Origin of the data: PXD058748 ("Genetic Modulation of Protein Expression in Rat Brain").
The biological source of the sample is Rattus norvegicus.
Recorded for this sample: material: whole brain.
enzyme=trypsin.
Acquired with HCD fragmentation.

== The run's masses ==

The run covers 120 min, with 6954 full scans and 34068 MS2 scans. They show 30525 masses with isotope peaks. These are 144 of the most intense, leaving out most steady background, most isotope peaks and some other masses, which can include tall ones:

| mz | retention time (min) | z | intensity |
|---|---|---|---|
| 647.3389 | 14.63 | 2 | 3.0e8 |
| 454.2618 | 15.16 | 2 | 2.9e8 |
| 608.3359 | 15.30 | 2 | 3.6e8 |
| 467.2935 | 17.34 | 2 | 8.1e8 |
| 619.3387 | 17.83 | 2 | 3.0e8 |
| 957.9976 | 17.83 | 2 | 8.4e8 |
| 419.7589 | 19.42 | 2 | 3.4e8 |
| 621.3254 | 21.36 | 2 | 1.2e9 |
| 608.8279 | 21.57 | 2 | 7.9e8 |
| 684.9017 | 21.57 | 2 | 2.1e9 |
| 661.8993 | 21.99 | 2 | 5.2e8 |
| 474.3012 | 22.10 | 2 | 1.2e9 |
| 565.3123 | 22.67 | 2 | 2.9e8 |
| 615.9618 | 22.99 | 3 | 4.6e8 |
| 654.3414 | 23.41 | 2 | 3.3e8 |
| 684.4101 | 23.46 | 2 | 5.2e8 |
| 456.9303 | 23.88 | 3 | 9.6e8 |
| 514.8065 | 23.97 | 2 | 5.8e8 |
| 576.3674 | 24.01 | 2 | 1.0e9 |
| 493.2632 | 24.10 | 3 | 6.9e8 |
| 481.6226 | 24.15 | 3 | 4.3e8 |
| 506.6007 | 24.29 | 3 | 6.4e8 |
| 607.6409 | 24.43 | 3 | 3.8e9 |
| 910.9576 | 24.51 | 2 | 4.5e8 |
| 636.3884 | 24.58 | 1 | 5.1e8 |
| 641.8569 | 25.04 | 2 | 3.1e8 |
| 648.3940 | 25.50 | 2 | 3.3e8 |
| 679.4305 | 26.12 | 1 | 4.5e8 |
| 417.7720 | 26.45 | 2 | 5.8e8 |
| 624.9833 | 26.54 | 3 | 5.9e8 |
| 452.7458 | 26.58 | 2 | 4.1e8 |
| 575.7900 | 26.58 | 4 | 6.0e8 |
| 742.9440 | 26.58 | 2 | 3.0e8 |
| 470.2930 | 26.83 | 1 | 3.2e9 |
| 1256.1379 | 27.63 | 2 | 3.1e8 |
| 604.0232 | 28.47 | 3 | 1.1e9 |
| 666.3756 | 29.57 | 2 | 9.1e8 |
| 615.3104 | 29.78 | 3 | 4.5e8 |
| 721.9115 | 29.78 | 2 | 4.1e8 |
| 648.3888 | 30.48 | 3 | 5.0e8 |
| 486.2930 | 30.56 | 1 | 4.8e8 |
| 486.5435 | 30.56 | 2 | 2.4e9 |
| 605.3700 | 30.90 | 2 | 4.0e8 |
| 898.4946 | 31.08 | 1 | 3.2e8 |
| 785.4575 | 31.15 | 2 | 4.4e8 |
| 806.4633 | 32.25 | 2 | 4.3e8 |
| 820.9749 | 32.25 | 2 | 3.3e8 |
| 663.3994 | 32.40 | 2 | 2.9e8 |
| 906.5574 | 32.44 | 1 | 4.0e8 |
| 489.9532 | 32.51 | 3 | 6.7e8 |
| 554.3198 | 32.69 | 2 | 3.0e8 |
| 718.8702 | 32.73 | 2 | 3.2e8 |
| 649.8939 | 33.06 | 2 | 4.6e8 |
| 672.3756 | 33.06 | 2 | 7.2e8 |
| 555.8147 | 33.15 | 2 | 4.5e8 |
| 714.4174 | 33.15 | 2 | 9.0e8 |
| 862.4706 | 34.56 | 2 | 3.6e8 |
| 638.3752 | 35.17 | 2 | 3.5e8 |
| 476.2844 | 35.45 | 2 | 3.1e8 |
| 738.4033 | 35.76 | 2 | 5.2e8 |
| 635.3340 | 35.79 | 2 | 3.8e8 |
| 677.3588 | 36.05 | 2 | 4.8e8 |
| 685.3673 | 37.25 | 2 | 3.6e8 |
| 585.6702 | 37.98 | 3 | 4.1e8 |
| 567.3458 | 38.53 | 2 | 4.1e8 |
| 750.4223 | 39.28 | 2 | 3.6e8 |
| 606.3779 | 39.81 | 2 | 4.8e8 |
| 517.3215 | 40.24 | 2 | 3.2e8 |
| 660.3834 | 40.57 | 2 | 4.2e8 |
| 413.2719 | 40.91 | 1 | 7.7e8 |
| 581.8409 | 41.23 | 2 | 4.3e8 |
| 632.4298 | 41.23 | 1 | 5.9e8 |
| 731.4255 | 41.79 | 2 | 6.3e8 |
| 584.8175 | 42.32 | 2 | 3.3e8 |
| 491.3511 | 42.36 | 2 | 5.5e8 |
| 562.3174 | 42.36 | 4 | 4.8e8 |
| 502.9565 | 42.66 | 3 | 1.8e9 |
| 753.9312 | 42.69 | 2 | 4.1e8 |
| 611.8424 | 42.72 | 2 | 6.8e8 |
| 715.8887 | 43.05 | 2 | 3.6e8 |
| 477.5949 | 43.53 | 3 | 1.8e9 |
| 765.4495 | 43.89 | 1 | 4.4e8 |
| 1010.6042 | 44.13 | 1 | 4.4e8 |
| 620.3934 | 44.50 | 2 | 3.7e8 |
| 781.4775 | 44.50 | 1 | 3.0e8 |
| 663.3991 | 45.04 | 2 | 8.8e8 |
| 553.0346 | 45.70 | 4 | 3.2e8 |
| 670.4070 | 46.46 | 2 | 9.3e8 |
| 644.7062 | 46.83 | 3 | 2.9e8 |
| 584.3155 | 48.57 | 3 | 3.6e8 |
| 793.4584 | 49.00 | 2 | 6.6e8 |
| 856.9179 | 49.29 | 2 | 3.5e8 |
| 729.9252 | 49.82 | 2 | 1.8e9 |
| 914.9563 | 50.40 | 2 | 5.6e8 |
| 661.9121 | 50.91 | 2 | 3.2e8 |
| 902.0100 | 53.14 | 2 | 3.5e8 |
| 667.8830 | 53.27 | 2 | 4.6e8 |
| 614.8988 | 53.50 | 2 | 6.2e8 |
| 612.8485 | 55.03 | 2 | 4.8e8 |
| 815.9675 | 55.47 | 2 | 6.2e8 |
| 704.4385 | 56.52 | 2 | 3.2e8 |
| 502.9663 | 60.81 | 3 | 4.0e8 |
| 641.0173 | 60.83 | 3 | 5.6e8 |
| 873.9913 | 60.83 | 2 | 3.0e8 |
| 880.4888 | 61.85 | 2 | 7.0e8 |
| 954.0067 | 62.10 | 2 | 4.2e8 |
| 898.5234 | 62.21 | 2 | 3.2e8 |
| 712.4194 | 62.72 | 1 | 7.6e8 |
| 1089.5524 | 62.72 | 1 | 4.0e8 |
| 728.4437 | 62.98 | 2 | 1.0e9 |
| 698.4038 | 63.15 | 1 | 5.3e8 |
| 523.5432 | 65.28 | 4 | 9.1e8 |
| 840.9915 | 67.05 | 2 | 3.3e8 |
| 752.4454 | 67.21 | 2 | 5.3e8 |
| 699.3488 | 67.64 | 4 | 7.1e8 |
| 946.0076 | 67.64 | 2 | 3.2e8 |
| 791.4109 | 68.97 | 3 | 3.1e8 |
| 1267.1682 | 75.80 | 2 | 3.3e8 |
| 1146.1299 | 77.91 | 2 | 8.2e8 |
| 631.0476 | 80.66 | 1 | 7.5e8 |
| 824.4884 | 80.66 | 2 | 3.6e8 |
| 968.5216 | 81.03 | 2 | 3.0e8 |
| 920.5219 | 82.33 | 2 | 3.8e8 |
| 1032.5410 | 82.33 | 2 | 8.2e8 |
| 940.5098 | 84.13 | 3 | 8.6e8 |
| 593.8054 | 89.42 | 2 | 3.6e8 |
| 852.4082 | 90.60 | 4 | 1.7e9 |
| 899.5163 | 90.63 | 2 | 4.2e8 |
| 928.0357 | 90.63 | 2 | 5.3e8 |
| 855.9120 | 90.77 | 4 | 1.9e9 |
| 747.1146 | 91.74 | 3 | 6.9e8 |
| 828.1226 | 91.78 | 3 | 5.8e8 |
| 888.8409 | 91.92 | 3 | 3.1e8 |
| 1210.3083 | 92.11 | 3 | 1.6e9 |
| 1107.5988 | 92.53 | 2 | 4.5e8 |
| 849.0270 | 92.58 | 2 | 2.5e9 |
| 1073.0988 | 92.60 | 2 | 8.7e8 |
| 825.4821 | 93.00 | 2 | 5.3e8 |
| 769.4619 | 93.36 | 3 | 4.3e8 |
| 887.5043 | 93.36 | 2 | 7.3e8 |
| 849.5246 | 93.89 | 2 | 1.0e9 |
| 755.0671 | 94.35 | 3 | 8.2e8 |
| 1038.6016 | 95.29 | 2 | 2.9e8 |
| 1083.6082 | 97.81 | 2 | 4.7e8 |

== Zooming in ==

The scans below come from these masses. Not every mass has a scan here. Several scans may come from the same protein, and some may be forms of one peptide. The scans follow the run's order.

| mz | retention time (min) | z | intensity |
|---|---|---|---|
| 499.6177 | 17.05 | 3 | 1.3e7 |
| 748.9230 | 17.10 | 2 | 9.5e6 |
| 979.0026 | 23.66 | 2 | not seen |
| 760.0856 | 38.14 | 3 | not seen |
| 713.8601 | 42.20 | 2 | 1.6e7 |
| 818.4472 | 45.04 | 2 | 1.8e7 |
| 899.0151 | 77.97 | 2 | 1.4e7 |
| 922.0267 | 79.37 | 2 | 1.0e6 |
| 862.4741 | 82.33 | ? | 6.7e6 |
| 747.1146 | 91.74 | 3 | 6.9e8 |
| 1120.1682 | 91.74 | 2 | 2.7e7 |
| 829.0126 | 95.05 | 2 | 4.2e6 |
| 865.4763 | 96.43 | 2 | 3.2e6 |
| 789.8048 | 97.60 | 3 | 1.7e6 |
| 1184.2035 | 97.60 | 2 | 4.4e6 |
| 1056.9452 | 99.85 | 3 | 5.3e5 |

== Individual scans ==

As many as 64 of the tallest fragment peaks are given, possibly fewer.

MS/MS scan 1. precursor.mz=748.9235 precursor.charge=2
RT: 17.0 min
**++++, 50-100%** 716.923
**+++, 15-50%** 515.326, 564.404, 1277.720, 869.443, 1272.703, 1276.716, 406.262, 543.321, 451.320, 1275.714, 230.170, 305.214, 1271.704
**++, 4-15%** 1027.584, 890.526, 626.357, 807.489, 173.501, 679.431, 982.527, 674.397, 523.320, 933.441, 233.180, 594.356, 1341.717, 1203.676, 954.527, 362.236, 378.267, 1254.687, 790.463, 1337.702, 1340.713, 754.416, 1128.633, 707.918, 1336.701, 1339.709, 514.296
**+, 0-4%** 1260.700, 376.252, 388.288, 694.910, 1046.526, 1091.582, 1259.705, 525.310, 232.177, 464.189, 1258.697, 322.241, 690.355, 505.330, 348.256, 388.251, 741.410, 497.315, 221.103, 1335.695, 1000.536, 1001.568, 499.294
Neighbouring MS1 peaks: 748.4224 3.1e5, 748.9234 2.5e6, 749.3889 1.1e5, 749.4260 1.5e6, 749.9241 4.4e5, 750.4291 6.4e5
Fragment ions: [(451.320, "y1"), (564.404, "y2"), (679.431, "y3"), (807.489, "y4"), (954.527, "y5"), (1091.582, "y6"), (406.262, "b1"), (543.321, "b2"), (690.355, "b3"), (933.441, "b5"), (1046.526, "b6"), (790.463, "y4-NH3"), (890.526, "y5-CH4SO"), (1027.584, "y6-CH4SO"), (525.310, "b2-H2O"), (626.357, "b3-CH4SO"), (754.416, "b4-CH4SO"), (869.443, "b5-CH4SO"), (982.527, "b6-CH4SO"), (378.267, "a1"), (515.326, "a2"), (716.923, "p-CH4SO^2+"), (305.214, "intact tag")]
Possible peptides:
1. [+304.2071]-THM[+15.9949]QDLK[+304.2071] - secure
Source protein: Septin-7 (Septin7, Q9WVC0) (or a close relative)

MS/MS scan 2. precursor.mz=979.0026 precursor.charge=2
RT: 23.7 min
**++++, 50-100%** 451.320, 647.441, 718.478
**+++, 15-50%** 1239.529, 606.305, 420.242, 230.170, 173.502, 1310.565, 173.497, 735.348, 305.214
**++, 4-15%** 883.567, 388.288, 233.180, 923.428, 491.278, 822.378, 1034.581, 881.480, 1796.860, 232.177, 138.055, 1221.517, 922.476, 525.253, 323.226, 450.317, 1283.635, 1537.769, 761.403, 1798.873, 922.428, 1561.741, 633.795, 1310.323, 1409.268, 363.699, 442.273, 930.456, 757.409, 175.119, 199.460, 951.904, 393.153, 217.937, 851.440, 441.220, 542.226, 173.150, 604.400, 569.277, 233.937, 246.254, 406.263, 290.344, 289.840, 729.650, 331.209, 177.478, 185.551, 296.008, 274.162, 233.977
Fragment ions: [(451.320, "y1"), (647.441, "y3"), (718.478, "y4"), (1034.581, "y8"), (1537.769, "y13"), (420.242, "b1"), (491.278, "b2"), (606.305, "b3"), (735.348, "b4"), (822.378, "b5"), (923.428, "b6"), (1239.529, "b10"), (1310.565, "b11"), (1221.517, "b10-H2O"), (305.214, "intact tag")]
Possible peptides:
1. [+304.2071]-DADESTGSGDAPVK[+304.2071] - secure
Source protein: Calmegin (Clgn, D3ZFS2)

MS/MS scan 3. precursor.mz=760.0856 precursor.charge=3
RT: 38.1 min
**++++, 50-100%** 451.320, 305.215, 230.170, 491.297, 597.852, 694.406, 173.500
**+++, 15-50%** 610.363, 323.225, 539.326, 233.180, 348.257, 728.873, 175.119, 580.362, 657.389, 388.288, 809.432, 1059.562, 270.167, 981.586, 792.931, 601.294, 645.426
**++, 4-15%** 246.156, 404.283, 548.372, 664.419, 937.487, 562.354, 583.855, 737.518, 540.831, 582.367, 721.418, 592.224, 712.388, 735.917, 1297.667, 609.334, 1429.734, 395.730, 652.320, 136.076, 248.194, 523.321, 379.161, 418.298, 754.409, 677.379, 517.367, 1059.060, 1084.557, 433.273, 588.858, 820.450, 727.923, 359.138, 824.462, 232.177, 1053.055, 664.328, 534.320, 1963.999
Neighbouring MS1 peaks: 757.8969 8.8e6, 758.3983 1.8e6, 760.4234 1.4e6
Fragment ions: [(451.320, "y1"), (580.362, "y2"), (694.406, "y3"), (809.432, "y4"), (937.487, "y5"), (1084.557, "y6"), (1297.667, "y8"), (737.518, "b1"), (981.586, "b3"), (491.297, "b3^2+"), (540.831, "b4^2+"), (597.852, "b5^2+"), (792.931, "b8^2+"), (562.354, "y2-H2O"), (677.379, "y3-NH3"), (754.409, "p-NH3^3+"), (305.215, "intact tag")]
Possible peptides:
1. [+304.2071]-K[+304.2071]EDVNFQDNEK[+304.2071] - secure
Source protein: Ankyrin repeat domain 28 (Ankrd28, A0A8I6APS9)

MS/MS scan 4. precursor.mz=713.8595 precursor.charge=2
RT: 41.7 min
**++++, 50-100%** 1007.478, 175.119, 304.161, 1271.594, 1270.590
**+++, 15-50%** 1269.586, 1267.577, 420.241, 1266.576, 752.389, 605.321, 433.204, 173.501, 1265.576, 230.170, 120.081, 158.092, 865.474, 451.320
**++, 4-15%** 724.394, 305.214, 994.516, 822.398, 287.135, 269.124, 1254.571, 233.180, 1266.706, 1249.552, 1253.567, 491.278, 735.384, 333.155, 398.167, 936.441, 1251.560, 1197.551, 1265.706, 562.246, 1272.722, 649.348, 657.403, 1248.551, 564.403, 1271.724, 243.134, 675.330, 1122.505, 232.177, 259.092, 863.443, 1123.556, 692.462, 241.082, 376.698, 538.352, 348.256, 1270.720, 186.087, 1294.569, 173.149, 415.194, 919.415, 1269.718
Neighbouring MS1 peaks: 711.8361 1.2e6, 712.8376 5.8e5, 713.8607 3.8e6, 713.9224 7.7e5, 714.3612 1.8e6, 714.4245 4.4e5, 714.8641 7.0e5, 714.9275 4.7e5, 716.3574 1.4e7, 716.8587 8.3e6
Fragment ions: [(175.119, "y1"), (304.161, "y2"), (433.204, "y3"), (562.246, "y4"), (675.330, "y5"), (822.398, "y6"), (936.441, "y7"), (1007.478, "y8"), (420.241, "b1"), (491.278, "b2"), (605.321, "b3"), (752.389, "b4"), (865.474, "b5"), (994.516, "b6"), (1123.556, "b7"), (158.092, "y1-NH3"), (287.135, "y2-NH3"), (415.194, "y3-H2O"), (919.415, "y7-NH3"), (724.394, "a4"), (186.087, "int AN"), (241.082, "int EE-H2O"), (243.134, "int LE"), (259.092, "int EE"), (333.155, "int ANF"), (120.081, "imm. F"), (305.214, "intact tag")]
Possible peptides:
1. [+304.2071]-DANFLEEER - secure
Source protein: SH3 and multiple ankyrin repeat domains protein 1 (Shank1, Q9WV48)

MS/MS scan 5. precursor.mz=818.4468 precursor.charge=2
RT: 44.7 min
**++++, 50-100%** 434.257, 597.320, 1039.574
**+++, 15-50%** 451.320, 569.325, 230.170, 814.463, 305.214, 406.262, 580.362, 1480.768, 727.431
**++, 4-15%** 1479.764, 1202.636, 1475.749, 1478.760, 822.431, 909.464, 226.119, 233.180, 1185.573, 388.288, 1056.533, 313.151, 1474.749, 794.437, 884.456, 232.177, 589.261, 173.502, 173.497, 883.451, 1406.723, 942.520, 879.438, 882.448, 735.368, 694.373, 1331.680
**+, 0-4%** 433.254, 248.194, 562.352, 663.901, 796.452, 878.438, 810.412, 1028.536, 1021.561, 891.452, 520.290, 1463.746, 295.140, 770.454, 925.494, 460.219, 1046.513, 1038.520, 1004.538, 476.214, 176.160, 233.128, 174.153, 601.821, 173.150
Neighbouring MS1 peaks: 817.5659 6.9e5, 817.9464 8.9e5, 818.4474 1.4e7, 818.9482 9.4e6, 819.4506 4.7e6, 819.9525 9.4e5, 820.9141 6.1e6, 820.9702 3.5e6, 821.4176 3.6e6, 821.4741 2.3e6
Fragment ions: [(451.320, "y1"), (580.362, "y2"), (727.431, "y3"), (814.463, "y4"), (942.520, "y5"), (1039.574, "y6"), (520.290, "y6^2+"), (1202.636, "y7"), (601.821, "y7^2+"), (434.257, "b1"), (597.320, "b2"), (694.373, "b3"), (822.431, "b4"), (909.464, "b5"), (1056.533, "b6"), (1185.573, "b7"), (562.352, "y2-H2O"), (796.452, "y4-H2O"), (925.494, "y5-NH3"), (1021.561, "y6-H2O"), (891.452, "b5-H2O"), (1038.520, "b6-H2O"), (406.262, "a1"), (569.325, "a2"), (794.437, "a4"), (1028.536, "a6"), (226.119, "int PQ"), (295.140, "int PQS-H2O"), (313.151, "int PQS"), (460.219, "int PQSF"), (476.214, "int YPQS"), (589.261, "int PQSFE"), (305.214, "intact tag")]
Possible peptides:
1. [+304.2071]-EYPQSFEK[+304.2071] - secure
Source protein: SH3 and multiple ankyrin repeat domains protein 1 (Shank1, Q9WV48)

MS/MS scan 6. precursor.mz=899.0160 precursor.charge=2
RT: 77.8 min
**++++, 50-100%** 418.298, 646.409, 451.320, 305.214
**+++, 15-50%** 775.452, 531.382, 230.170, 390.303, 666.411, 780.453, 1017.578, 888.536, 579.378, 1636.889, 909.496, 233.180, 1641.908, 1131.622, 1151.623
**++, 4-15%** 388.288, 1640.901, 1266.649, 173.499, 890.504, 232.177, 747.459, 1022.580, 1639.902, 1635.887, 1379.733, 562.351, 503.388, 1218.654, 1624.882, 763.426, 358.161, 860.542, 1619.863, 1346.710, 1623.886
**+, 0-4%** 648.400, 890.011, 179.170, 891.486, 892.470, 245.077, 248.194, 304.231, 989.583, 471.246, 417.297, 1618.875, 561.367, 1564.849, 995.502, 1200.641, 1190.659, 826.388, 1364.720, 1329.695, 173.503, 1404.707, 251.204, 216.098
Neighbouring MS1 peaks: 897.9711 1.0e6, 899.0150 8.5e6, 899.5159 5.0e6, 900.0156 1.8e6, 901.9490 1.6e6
Fragment ions: [(451.320, "y1"), (579.378, "y2"), (666.411, "y3"), (780.453, "y4"), (909.496, "y5"), (1022.580, "y6"), (1151.623, "y7"), (1266.649, "y8"), (1379.733, "y9"), (418.298, "b1"), (531.382, "b2"), (646.409, "b3"), (775.452, "b4"), (888.536, "b5"), (1017.578, "b6"), (1131.622, "b7"), (1218.654, "b8"), (1346.710, "b9"), (561.367, "y2-H2O"), (562.351, "y2-NH3"), (648.400, "y3-H2O"), (763.426, "y4-NH3"), (891.486, "y5-H2O"), (892.470, "y5-NH3"), (1200.641, "b8-H2O"), (1329.695, "b9-NH3"), (390.303, "a1"), (503.388, "a2"), (747.459, "a4"), (860.542, "a5"), (989.583, "a6"), (1190.659, "a8"), (890.011, "p-H2O^2+"), (890.504, "p-NH3^2+"), (216.098, "int SQ"), (245.077, "int DE"), (358.161, "int IDE"), (471.246, "int IDEL"), (305.214, "intact tag")]
Possible peptides:
1. [+304.2071]-LIDELENSQK[+304.2071] - secure
Source protein: Kinesin-like protein KIF21A (Kif21a, D3ZCG2)

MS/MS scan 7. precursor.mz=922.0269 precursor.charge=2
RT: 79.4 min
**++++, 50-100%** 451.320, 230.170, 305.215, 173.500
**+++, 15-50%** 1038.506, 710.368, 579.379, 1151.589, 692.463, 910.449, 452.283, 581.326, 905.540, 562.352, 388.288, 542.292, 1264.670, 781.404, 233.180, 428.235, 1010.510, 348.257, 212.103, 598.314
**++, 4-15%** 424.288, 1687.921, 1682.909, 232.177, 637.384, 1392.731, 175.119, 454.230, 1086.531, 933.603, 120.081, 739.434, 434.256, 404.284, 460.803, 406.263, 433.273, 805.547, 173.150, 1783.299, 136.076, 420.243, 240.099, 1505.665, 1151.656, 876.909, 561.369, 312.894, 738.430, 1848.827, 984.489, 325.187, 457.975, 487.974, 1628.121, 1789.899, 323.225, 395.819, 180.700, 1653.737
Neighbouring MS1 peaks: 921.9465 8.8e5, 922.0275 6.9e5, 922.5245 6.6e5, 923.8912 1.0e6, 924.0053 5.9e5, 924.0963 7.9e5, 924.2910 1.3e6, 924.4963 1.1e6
Fragment ions: [(451.320, "y1"), (579.379, "y2"), (692.463, "y3"), (805.547, "y4"), (933.603, "y5"), (452.283, "b1"), (581.326, "b2"), (710.368, "b3"), (781.404, "b4"), (910.449, "b5"), (1038.506, "b6"), (1151.589, "b7"), (1264.670, "b8"), (1392.731, "b9"), (561.369, "y2-H2O"), (562.352, "y2-NH3"), (424.288, "a1"), (1010.510, "a6"), (120.081, "imm. F"), (305.215, "intact tag")]
Possible peptides:
1. [+304.2071]-FEEAEQIIQK[+304.2071] - secure
Source protein: Solute carrier family 22 member 4 (Slc22a4, Q9R141)

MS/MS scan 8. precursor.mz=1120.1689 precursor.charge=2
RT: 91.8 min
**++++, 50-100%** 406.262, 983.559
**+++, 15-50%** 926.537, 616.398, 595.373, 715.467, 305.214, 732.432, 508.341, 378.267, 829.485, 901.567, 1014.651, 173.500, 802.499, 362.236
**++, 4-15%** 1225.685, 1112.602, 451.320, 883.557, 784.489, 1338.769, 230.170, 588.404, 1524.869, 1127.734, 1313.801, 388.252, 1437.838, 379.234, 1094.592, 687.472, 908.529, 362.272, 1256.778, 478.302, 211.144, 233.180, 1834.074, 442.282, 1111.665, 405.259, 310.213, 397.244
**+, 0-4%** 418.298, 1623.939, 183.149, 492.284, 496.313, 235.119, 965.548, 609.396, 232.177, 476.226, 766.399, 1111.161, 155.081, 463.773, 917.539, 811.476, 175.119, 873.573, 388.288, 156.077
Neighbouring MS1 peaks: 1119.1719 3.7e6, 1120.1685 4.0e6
Fragment ions: [(451.320, "y1"), (508.341, "y2"), (595.373, "y3"), (732.432, "y4"), (829.485, "y5"), (926.537, "y6"), (983.559, "y7"), (1112.602, "y8"), (1225.685, "y9"), (1338.769, "y10"), (1437.838, "y11"), (1524.869, "y12"), (1623.939, "y13"), (1834.074, "y15"), (917.539, "y15^2+"), (406.262, "b1"), (616.398, "b3"), (715.467, "b4"), (802.499, "b5"), (901.567, "b6"), (1014.651, "b7"), (1127.734, "b8"), (1256.778, "b9"), (1313.801, "b10"), (811.476, "y5-H2O"), (908.529, "y6-H2O"), (965.548, "y7-H2O"), (1094.592, "y8-H2O"), (784.489, "b5-H2O"), (883.557, "b6-H2O"), (378.267, "a1"), (588.404, "a3"), (687.472, "a4"), (873.573, "a6"), (1111.161, "p-H2O^2+"), (1111.665, "p-NH3^2+"), (155.081, "int GP"), (183.149, "int PL-CO"), (211.144, "int PL"), (235.119, "int PH"), (310.213, "int PLV"), (397.244, "int PLVS"), (476.226, "int PPHSG"), (496.313, "int PLVSV"), (609.396, "int PLVSVL"), (305.214, "intact tag")]
Possible peptides:
1. [+304.2071]-TPLVSVLLEGPPHSGK[+304.2071] - secure
Source protein: Vesicle-fusing ATPase (Nsf, Q9QUL6)

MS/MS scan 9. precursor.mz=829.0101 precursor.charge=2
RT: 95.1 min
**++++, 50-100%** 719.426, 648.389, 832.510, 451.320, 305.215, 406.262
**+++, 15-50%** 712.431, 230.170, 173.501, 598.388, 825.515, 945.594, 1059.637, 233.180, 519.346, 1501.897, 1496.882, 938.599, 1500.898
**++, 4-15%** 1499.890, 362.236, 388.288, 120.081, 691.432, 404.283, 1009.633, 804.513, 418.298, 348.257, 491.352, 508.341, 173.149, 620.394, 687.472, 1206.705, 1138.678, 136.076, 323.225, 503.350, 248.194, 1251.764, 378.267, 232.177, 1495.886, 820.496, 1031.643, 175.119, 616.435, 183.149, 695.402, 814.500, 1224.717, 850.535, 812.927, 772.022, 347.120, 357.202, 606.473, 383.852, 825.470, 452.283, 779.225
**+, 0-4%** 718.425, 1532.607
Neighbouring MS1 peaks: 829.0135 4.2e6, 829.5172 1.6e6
Fragment ions: [(451.320, "y1"), (598.388, "y2"), (712.431, "y3"), (825.515, "y4"), (938.599, "y5"), (1009.633, "y6"), (1138.678, "y7"), (1251.764, "y8"), (406.262, "b1"), (519.346, "b2"), (648.389, "b3"), (719.426, "b4"), (832.510, "b5"), (945.594, "b6"), (1059.637, "b7"), (1206.705, "b8"), (695.402, "y3-NH3"), (814.500, "b5-H2O"), (378.267, "a1"), (491.352, "a2"), (620.394, "a3"), (691.432, "a4"), (804.513, "a5"), (1031.643, "a7"), (820.496, "p-NH3^2+"), (120.081, "imm. F"), (305.215, "intact tag")]
Possible peptides:
1. [+304.2071]-TLEAILNFK[+304.2071] - secure
Source protein: Trafficking protein particle complex subunit 9 (Trappc9, E9PU02)

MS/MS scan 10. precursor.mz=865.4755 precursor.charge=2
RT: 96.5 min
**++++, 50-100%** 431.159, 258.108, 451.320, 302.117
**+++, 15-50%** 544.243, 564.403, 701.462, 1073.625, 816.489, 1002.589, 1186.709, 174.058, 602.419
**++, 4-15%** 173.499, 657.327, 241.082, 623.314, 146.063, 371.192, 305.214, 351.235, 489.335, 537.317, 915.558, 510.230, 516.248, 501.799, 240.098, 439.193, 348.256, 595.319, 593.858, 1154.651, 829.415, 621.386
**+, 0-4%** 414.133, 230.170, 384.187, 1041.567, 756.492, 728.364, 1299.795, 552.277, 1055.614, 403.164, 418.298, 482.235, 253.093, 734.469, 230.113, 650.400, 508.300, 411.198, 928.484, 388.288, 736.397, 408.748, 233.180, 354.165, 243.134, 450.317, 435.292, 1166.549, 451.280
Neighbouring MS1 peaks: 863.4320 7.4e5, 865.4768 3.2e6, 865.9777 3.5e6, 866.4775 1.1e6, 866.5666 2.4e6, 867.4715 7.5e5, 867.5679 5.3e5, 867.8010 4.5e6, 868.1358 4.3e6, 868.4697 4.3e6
Fragment ions: [(451.320, "y1"), (564.403, "y2"), (701.462, "y3"), (816.489, "y4"), (915.558, "y5"), (1002.589, "y6"), (501.799, "y6^2+"), (1073.625, "y7"), (537.317, "y7^2+"), (1186.709, "y8"), (593.858, "y8^2+"), (1299.795, "y9"), (650.400, "y9^2+"), (174.058, "b1"), (302.117, "b2"), (431.159, "b3"), (544.243, "b4"), (657.327, "b5"), (728.364, "b6"), (1166.549, "b10"), (1055.614, "y7-H2O"), (414.133, "b3-NH3"), (146.063, "a1"), (403.164, "a3"), (516.248, "a4"), (230.113, "int QE-CO"), (240.098, "int QE-H2O"), (243.134, "int EI"), (253.093, "int DH"), (258.108, "int QE"), (371.192, "int QEI"), (439.193, "int SVDH"), (305.214, "intact tag")]
Possible peptides:
1. [+42.0106]-MQEIIASVDHIK[+304.2071] - secure
Source protein: Cleavage and polyadenylation specificity factor subunit 4 (Cpsf4, Q5FVR7)

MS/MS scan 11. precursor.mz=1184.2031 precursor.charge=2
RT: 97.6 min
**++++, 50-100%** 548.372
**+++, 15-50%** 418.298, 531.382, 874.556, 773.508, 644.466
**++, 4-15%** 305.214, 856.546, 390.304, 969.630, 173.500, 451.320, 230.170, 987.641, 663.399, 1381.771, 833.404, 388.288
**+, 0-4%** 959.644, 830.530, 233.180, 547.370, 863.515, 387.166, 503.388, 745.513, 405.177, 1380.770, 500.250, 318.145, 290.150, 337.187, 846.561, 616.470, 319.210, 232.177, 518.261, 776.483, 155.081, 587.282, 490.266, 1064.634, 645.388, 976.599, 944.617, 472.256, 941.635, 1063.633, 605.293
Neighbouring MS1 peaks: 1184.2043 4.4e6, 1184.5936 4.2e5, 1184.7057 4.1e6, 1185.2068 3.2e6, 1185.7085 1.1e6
Fragment ions: [(451.320, "y1"), (548.372, "y2"), (663.399, "y3"), (776.483, "y4"), (863.515, "y5"), (976.599, "y6"), (1063.633, "y7"), (1380.770, "y10"), (418.298, "b1"), (531.382, "b2"), (644.466, "b3"), (773.508, "b4"), (874.556, "b5"), (987.641, "b6"), (645.388, "y3-H2O"), (856.546, "b5-H2O"), (969.630, "b6-H2O"), (390.304, "a1"), (503.388, "a2"), (616.470, "a3"), (745.513, "a4"), (846.561, "a5"), (959.644, "a6"), (155.081, "int PG"), (318.145, "int PGY"), (405.177, "int PGYS"), (518.261, "int PGYSL"), (605.293, "int PGYSLS"), (305.214, "intact tag"), (1064.634, "y7 M+1")]
Possible peptides:
1. [+304.2071]-LLLETLPGYSLSLDPK[+304.2071] - secure
Source protein: Trafficking protein particle complex subunit 9 (Trappc9, E9PU02)

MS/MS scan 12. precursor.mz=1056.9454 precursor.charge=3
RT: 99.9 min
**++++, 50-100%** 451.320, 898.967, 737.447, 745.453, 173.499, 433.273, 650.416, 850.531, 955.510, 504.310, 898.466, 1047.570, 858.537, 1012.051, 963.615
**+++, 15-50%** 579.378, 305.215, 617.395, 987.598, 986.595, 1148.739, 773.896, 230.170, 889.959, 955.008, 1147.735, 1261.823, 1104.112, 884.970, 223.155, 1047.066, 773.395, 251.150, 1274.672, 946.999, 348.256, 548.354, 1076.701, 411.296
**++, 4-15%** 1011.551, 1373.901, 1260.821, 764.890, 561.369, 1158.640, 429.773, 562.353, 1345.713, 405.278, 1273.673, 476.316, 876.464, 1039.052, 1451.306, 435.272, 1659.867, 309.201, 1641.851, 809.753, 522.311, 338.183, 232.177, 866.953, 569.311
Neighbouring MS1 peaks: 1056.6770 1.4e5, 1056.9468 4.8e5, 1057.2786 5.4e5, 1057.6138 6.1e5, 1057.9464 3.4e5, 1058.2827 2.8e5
Fragment ions: [(451.320, "y1"), (579.378, "y2"), (650.416, "y3"), (737.447, "y4"), (850.531, "y5"), (963.615, "y6"), (1076.701, "y7"), (1147.735, "y8"), (1260.821, "y9"), (1373.901, "y10"), (433.273, "b1"), (504.310, "b2"), (617.395, "b3"), (745.453, "b4"), (858.537, "b5"), (986.595, "b6"), (1158.640, "b8"), (1273.673, "b9"), (898.466, "b14^2+"), (955.008, "b15^2+"), (1011.551, "b16^2+"), (1047.066, "b17^2+"), (561.369, "y2-H2O"), (562.353, "y2-NH3"), (1641.851, "b13-NH3"), (889.959, "b14-NH3^2+"), (405.278, "a1"), (476.316, "a2"), (223.155, "int LH-CO"), (251.150, "int LH"), (338.183, "int SLH"), (411.296, "int LLAL"), (435.272, "int HLLA"), (305.215, "intact tag"), (898.967, "b14^2+ M+1"), (955.510, "b15^2+ M+1"), (987.598, "b6 M+1"), (1047.570, "b17^2+ M+1"), (1148.739, "y8 M+1")]
Possible peptides:
1. [+304.2071]-QALQLQGDDANSLHLLALLLSAQK[+304.2071] - secure
Source protein: Tetratricopeptide repeat protein 7B (Ttc7b, A0A8I6A7F1)

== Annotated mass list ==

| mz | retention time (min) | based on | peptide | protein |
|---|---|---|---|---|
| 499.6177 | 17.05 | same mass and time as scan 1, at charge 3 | [+304.2071]-THM[+15.9949]QDLK[+304.2071] | Septin7 (or a close relative) |
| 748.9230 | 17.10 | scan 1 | [+304.2071]-THM[+15.9949]QDLK[+304.2071] | Septin7 (or a close relative) |
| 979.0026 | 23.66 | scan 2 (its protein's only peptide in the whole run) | [+304.2071]-DADESTGSGDAPVK[+304.2071] | Clgn (rests on one peptide) |
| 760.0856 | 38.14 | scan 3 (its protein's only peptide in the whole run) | [+304.2071]-K[+304.2071]EDVNFQDNEK[+304.2071] | Ankrd28 (rests on one peptide) |
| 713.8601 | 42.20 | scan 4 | [+304.2071]-DANFLEEER | Shank1 |
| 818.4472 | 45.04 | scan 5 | [+304.2071]-EYPQSFEK[+304.2071] | Shank1 |
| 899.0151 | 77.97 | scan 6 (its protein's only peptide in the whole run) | [+304.2071]-LIDELENSQK[+304.2071] | Kif21a (rests on one peptide) |
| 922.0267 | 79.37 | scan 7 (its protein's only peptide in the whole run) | [+304.2071]-FEEAEQIIQK[+304.2071] | Slc22a4 (rests on one peptide) |
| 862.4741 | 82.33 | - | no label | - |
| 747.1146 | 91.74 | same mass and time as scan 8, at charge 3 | [+304.2071]-TPLVSVLLEGPPHSGK[+304.2071] | Nsf |
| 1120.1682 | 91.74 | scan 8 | [+304.2071]-TPLVSVLLEGPPHSGK[+304.2071] | Nsf |
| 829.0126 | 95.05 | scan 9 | [+304.2071]-TLEAILNFK[+304.2071] | Trappc9 |
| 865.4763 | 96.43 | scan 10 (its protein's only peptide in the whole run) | [+42.0106]-MQEIIASVDHIK[+304.2071] | Cpsf4 (rests on one peptide) |
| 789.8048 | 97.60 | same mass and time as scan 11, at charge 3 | [+304.2071]-LLLETLPGYSLSLDPK[+304.2071] | Trappc9 |
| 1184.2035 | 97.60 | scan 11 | [+304.2071]-LLLETLPGYSLSLDPK[+304.2071] | Trappc9 |
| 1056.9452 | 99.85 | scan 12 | [+304.2071]-QALQLQGDDANSLHLLALLLSAQK[+304.2071] | Ttc7b |

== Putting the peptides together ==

- Scans 4 and 5: 2 peptides of SH3 and multiple ankyrin repeat domains protein 1 (Shank1, Q9WV48). These scans cover residues 128-136 and 140-147 of its 2167 residues.
- Scans 9 and 11: 2 peptides of Trafficking protein particle complex subunit 9 (Trappc9, E9PU02). These scans cover residues 422-437 and 844-852 of its 1139 residues.